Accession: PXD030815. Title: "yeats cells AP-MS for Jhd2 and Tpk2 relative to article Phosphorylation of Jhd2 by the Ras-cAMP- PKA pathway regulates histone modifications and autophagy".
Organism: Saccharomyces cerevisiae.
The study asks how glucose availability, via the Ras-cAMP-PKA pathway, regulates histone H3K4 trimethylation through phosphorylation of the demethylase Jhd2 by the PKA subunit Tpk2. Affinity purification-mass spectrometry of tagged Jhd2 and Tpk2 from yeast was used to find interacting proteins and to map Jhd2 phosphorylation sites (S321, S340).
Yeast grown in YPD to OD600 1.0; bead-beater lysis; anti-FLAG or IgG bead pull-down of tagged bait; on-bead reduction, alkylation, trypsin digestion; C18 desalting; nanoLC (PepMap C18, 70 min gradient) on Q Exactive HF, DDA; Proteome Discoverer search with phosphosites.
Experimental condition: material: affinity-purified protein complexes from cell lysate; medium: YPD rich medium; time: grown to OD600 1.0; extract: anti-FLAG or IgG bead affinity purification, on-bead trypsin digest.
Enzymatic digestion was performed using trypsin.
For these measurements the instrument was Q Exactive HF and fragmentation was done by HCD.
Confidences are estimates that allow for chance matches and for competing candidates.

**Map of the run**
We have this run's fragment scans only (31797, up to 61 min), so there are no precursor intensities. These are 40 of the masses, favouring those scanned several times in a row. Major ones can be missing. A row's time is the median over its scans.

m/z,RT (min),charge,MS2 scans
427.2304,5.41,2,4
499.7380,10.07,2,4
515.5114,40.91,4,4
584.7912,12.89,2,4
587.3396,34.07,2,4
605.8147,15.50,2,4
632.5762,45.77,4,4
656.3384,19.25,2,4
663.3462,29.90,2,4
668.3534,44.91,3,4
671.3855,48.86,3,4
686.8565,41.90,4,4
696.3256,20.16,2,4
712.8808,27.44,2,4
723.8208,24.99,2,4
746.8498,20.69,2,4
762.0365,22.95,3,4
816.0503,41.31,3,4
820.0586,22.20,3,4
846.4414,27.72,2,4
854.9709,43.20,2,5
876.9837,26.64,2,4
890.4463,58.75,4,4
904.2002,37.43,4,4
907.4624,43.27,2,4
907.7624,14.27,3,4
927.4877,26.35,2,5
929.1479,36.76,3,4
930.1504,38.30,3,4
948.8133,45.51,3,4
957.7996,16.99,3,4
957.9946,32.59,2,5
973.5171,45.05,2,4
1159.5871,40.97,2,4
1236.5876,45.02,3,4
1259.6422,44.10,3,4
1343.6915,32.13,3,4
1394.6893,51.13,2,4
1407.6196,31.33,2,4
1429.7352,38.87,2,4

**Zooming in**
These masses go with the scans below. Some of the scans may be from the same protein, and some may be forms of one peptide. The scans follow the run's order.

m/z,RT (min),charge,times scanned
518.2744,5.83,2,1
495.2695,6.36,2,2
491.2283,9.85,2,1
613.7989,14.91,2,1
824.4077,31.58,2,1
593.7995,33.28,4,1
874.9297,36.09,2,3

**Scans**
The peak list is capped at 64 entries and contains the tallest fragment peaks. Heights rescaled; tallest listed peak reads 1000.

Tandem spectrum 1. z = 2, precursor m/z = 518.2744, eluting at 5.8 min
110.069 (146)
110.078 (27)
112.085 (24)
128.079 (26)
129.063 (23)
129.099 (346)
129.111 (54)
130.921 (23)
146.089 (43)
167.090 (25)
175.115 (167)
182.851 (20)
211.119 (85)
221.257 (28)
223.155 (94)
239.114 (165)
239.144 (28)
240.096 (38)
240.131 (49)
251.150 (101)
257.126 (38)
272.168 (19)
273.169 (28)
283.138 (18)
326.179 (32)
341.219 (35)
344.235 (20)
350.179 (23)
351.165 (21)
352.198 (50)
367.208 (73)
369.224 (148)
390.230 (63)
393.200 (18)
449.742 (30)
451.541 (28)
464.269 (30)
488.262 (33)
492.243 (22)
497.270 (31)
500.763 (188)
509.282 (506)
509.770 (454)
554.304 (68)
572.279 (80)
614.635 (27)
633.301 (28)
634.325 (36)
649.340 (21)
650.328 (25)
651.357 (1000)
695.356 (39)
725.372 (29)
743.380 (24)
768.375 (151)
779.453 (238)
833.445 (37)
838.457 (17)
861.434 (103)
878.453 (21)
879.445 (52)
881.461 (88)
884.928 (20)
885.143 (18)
Matches: {"HLGRPNGER": "more likely than not, 65%"}
Source protein: Phosphoglycerate kinase (PGK1, P00560), if the peptide is right
What each peak is:
| m/z | ion |
|---|---|
| 572.279 | y5 |
| 393.200 | y7++ |
| 449.742 | y8++ |
| 251.150 | b2 |
| 464.269 | b4 |
| 861.434 | b8 |
| 768.375 | y7-NH3 |
| 881.461 | y8-NH3 |
| 223.155 | a2 |
| 509.770 | prec-NH3++ |
| 110.069 | imm(H) |
| 129.111 | imm(R) |

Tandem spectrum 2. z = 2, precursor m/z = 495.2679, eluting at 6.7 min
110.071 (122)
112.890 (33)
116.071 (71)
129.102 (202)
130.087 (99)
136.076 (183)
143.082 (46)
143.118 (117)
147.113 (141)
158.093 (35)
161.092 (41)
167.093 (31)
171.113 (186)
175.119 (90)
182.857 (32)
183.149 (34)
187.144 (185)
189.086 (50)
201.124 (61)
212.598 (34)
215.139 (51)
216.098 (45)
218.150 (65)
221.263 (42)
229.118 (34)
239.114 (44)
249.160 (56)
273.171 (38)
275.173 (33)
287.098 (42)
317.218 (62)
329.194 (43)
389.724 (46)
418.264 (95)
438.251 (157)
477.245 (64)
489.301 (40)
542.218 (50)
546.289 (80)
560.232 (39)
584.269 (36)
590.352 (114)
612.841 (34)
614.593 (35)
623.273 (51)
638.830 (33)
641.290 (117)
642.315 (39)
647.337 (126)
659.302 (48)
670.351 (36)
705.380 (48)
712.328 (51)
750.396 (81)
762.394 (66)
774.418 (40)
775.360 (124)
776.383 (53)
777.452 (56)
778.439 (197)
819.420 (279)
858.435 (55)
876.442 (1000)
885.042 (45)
Matches: {"IGGGDTATVAK": "almost certain, 99%"}
Source protein: Phosphoglycerate kinase (PGK1, P00560)
What each peak is:
| m/z | ion |
|---|---|
| 147.113 | y1 |
| 218.150 | y2 |
| 317.218 | y3 |
| 418.264 | y4 |
| 489.301 | y5 |
| 590.352 | y6 |
| 705.380 | y7 |
| 762.394 | y8 |
| 819.420 | y9 |
| 876.442 | y10 |
| 171.113 | b2 |
| 129.102 | y1-H2O |
| 130.087 | y1-NH3 |
| 201.124 | y2-NH3 |
| 858.435 | y10-H2O |
| 143.118 | a2 |
| 287.098 | int(GGGD) |

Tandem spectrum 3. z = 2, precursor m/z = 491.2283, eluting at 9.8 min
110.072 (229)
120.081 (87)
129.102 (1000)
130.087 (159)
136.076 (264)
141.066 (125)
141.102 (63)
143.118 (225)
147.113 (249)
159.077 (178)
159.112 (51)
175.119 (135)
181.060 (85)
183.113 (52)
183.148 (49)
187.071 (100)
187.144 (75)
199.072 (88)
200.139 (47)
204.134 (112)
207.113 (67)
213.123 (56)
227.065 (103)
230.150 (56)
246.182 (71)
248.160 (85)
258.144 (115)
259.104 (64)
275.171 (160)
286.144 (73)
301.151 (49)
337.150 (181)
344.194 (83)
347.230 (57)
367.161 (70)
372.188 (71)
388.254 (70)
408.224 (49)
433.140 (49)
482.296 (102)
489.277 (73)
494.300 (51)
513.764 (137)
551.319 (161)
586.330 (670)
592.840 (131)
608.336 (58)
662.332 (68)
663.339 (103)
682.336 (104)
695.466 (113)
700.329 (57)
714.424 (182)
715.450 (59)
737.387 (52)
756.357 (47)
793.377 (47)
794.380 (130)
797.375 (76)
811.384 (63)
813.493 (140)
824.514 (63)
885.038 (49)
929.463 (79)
Matches: {"EDENFTVK": "highly likely, 90%"}
Source protein: Peptidyl-prolyl cis-trans isomerase CPR6 (CPR6, P53691)
What each peak is:
| m/z | ion |
|---|---|
| 147.113 | y1 |
| 246.182 | y2 |
| 347.230 | y3 |
| 494.300 | y4 |
| 608.336 | y5 |
| 737.387 | y6 |
| 129.102 | y1-H2O |
| 130.087 | y1-NH3 |
| 227.065 | b2-H2O |
| 120.081 | imm(F) |

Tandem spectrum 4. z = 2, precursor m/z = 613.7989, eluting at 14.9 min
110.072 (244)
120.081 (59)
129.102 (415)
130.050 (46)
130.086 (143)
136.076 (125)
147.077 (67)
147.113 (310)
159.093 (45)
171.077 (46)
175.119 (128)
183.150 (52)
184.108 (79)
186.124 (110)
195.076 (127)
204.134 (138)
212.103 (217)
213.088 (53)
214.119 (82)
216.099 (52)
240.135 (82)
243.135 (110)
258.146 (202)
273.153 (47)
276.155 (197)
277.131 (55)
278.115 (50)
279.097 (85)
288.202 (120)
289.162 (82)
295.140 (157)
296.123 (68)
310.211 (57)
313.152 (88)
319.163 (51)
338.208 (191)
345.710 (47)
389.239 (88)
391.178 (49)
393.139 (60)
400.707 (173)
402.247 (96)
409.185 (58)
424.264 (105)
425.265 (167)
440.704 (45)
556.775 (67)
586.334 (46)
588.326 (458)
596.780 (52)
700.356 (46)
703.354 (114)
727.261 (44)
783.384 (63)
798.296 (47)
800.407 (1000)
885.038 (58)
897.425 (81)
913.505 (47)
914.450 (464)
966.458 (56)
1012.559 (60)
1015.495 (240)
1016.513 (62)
Matches: {"NPTNPDWINR": "almost certain, 99%"}
Source protein: Transketolase 1 (TKL1, P23254)
What each peak is:
| m/z | ion |
|---|---|
| 175.119 | y1 |
| 289.162 | y2 |
| 402.247 | y3 |
| 588.326 | y4 |
| 703.354 | y5 |
| 800.407 | y6 |
| 400.707 | y6++ |
| 914.450 | y7 |
| 1015.495 | y8 |
| 556.775 | y9++ |
| 212.103 | b2 |
| 313.152 | b3 |
| 783.384 | y6-NH3 |
| 897.425 | y7-NH3 |
| 195.076 | b2-NH3 |
| 295.140 | b3-H2O |
| 296.123 | b3-NH3 |
| 409.185 | b4-H2O |
| 184.108 | a2 |
| 213.088 | int(PD) |
| 216.099 | int(TN) |
| 159.093 | imm(W) |

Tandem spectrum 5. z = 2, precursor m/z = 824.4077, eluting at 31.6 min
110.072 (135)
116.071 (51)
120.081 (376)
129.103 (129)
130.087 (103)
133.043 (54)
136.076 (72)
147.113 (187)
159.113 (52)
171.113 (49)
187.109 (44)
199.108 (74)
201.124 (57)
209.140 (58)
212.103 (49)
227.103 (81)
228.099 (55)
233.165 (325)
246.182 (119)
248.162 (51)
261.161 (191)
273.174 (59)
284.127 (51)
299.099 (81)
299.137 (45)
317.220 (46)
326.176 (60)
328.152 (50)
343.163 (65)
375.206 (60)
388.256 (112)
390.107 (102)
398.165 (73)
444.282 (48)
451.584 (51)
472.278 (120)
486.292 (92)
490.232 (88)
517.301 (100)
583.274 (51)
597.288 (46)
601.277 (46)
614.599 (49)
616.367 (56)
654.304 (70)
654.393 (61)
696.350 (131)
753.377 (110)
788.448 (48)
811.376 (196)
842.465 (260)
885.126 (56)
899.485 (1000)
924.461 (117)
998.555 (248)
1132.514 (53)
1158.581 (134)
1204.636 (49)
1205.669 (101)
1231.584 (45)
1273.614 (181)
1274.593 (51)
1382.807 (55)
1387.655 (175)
Matches: {"FLNDC(cam)VGPEVEAAVK": "almost certain, 99%"}
Source protein: Phosphoglycerate kinase (PGK1, P00560)
What each peak is:
| m/z | ion |
|---|---|
| 147.113 | y1 |
| 246.182 | y2 |
| 317.220 | y3 |
| 388.256 | y4 |
| 517.301 | y5 |
| 616.367 | y6 |
| 842.465 | y8 |
| 899.485 | y9 |
| 998.555 | y10 |
| 1158.581 | y11 |
| 1273.614 | y12 |
| 1387.655 | y13 |
| 261.161 | b2 |
| 375.206 | b3 |
| 490.232 | b4 |
| 129.103 | y1-H2O |
| 130.087 | y1-NH3 |
| 233.165 | a2 |
| 171.113 | int(AV) |
| 199.108 | int(PE-CO) |
| 227.103 | int(PE) |
| 284.127 | int(GPE) |
| 343.163 | int(LND) |
| 390.107 | int(NDC(cam)) |
| 597.288 | int(PEVEAA) |
| 120.081 | imm(F) |
| 133.043 | imm(C(cam)) |

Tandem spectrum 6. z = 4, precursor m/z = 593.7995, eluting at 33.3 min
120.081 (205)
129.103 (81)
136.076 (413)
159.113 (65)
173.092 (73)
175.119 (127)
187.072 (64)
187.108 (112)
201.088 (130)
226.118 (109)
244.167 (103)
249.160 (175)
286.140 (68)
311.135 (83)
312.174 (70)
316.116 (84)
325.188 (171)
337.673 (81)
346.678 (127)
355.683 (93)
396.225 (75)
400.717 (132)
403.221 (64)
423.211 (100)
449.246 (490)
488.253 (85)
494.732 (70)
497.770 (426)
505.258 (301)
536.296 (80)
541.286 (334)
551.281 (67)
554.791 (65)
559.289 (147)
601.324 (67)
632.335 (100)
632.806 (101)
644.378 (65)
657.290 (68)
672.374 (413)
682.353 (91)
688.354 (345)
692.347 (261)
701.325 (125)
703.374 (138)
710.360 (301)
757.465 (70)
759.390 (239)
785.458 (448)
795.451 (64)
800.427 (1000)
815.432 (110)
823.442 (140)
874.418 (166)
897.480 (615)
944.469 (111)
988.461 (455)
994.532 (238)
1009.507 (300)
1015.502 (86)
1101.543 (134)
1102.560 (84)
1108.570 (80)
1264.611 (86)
Matches: {"RHELSSLADVYINDAFGTAHR": "almost certain, 99%"}
Source protein: Phosphoglycerate kinase (PGK1, P00560)
What each peak is:
| m/z | ion |
|---|---|
| 175.119 | y1 |
| 312.174 | y2 |
| 541.286 | y5 |
| 688.354 | y6 |
| 759.390 | y7 |
| 874.418 | y8 |
| 988.461 | y9 |
| 494.732 | y9++ |
| 1101.543 | y10 |
| 551.281 | y10++ |
| 1264.611 | y11 |
| 632.806 | y11++ |
| 423.211 | b3 |
| 536.296 | b4 |
| 710.360 | b6 |
| 355.683 | b6++ |
| 823.442 | b7 |
| 1009.507 | b9 |
| 505.258 | b9++ |
| 1108.570 | b10 |
| 554.791 | b10++ |
| 692.347 | b6-H2O |
| 346.678 | b6-H2O++ |
| 403.221 | b7-H2O++ |
| 795.451 | a7 |
| 173.092 | int(TA) |
| 187.072 | int(AD) |
| 286.140 | int(ADV) |
| 120.081 | imm(F) |
| 136.076 | imm(Y) |

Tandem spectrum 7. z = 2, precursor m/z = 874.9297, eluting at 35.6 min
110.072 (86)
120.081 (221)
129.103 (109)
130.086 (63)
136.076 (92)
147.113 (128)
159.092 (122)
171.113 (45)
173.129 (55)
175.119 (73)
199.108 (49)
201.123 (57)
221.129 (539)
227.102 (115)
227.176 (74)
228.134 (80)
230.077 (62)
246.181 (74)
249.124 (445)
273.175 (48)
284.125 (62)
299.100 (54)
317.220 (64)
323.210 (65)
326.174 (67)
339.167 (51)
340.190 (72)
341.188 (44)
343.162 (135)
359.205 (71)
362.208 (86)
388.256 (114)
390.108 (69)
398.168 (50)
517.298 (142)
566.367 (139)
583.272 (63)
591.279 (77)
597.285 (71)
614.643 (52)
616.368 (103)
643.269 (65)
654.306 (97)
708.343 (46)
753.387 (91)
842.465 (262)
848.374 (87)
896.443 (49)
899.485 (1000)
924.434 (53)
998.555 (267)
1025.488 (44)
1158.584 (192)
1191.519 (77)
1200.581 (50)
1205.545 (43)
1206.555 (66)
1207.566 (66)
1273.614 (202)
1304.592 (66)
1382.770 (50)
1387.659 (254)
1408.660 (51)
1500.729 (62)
Compared with scan 5, this peptide measures about 101.04 Da heavier. The peaks in common include that scan's y5, y6, y8, y9, y10, y11, y12 and y13. Moved by the same mass: that scan's b2 to 362.208 (b3 here), b4 to 591.279 (b5 here).
Matches: {"TFLNDC(cam)VGPEVEAAVK": "almost certain, 99%"}
Source protein: Phosphoglycerate kinase (PGK1, P00560)
What each peak is:
| m/z | ion |
|---|---|
| 147.113 | y1 |
| 246.181 | y2 |
| 317.220 | y3 |
| 388.256 | y4 |
| 517.298 | y5 |
| 616.368 | y6 |
| 842.465 | y8 |
| 899.485 | y9 |
| 998.555 | y10 |
| 1158.584 | y11 |
| 1273.614 | y12 |
| 1387.659 | y13 |
| 1500.729 | y14 |
| 249.124 | b2 |
| 362.208 | b3 |
| 591.279 | b5 |
| 129.103 | y1-H2O |
| 130.086 | y1-NH3 |
| 221.129 | a2 |
| 171.113 | int(AV) |
| 199.108 | int(PE-CO) |
| 227.102 | int(PE) |
| 228.134 | int(LN) |
| 230.077 | int(ND) |
| 284.125 | int(GPE) |
| 326.174 | int(PEV) |
| 343.162 | int(LND) |
| 390.108 | int(NDC(cam)) |
| 597.285 | int(PEVEAA) |
| 120.081 | imm(F) |

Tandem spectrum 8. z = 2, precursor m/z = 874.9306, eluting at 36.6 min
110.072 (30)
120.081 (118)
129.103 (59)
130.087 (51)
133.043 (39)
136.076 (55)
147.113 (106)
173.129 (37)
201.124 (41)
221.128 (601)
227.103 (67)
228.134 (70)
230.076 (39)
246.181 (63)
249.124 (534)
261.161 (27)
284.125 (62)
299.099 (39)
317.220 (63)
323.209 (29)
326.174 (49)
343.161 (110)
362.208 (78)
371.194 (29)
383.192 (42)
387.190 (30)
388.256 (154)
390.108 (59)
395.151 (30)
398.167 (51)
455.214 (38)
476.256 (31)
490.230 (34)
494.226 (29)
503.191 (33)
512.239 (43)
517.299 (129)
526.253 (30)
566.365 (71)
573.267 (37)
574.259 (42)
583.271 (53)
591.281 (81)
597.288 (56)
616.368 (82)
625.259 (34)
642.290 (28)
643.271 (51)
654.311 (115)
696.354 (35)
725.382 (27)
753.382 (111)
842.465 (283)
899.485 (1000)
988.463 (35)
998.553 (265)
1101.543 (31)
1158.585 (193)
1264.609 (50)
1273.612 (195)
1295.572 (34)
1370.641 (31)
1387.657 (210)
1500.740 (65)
The same precursor as scan 7. Recurring here: scan 7's y6, y8, y9, y10, y11, y12, y13 and y14.
Matches: {"TFLNDC(cam)VGPEVEAAVK": "almost certain, 99%"}
Source protein: Phosphoglycerate kinase (PGK1, P00560)
What each peak is:
| m/z | ion |
|---|---|
| 147.113 | y1 |
| 246.181 | y2 |
| 317.220 | y3 |
| 388.256 | y4 |
| 517.299 | y5 |
| 616.368 | y6 |
| 842.465 | y8 |
| 899.485 | y9 |
| 998.553 | y10 |
| 1158.585 | y11 |
| 1273.612 | y12 |
| 1387.657 | y13 |
| 1500.740 | y14 |
| 249.124 | b2 |
| 362.208 | b3 |
| 476.256 | b4 |
| 591.281 | b5 |
| 129.103 | y1-H2O |
| 130.087 | y1-NH3 |
| 1370.641 | y13-NH3 |
| 573.267 | b5-H2O |
| 221.128 | a2 |
| 227.103 | int(PE) |
| 228.134 | int(LN) |
| 230.076 | int(ND) |
| 261.161 | int(FL) |
| 284.125 | int(GPE) |
| 326.174 | int(PEV) |
| 343.161 | int(LND) |
| 371.194 | int(VEAA) |
| 383.192 | int(VGPE) |
| 390.108 | int(NDC(cam)) |
| 455.214 | int(PEVE) |
| 490.230 | int(FLND) |
| 503.191 | int(LNDC(cam)) |
| 526.253 | int(PEVEA) |
| 597.288 | int(PEVEAA) |
| 120.081 | imm(F) |
| 133.043 | imm(C(cam)) |

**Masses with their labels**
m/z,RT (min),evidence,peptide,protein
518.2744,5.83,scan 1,HLGRPNGER (uncertain),"PGK1, if the peptide is right"
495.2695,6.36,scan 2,IGGGDTATVAK,PGK1
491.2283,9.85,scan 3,EDENFTVK,CPR6
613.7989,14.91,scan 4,NPTNPDWINR,TKL1
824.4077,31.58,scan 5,FLNDC(cam)VGPEVEAAVK,PGK1
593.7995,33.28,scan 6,RHELSSLADVYINDAFGTAHR,PGK1
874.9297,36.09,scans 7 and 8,TFLNDC(cam)VGPEVEAAVK,PGK1

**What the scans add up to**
- Scans 2, 5, 6, 7 and 8: 4 peptides of Phosphoglycerate kinase (PGK1, P00560). These scans cover residues 93-108, 149-169 and 369-379 of its 416 residues. Scan 1 may belong here too.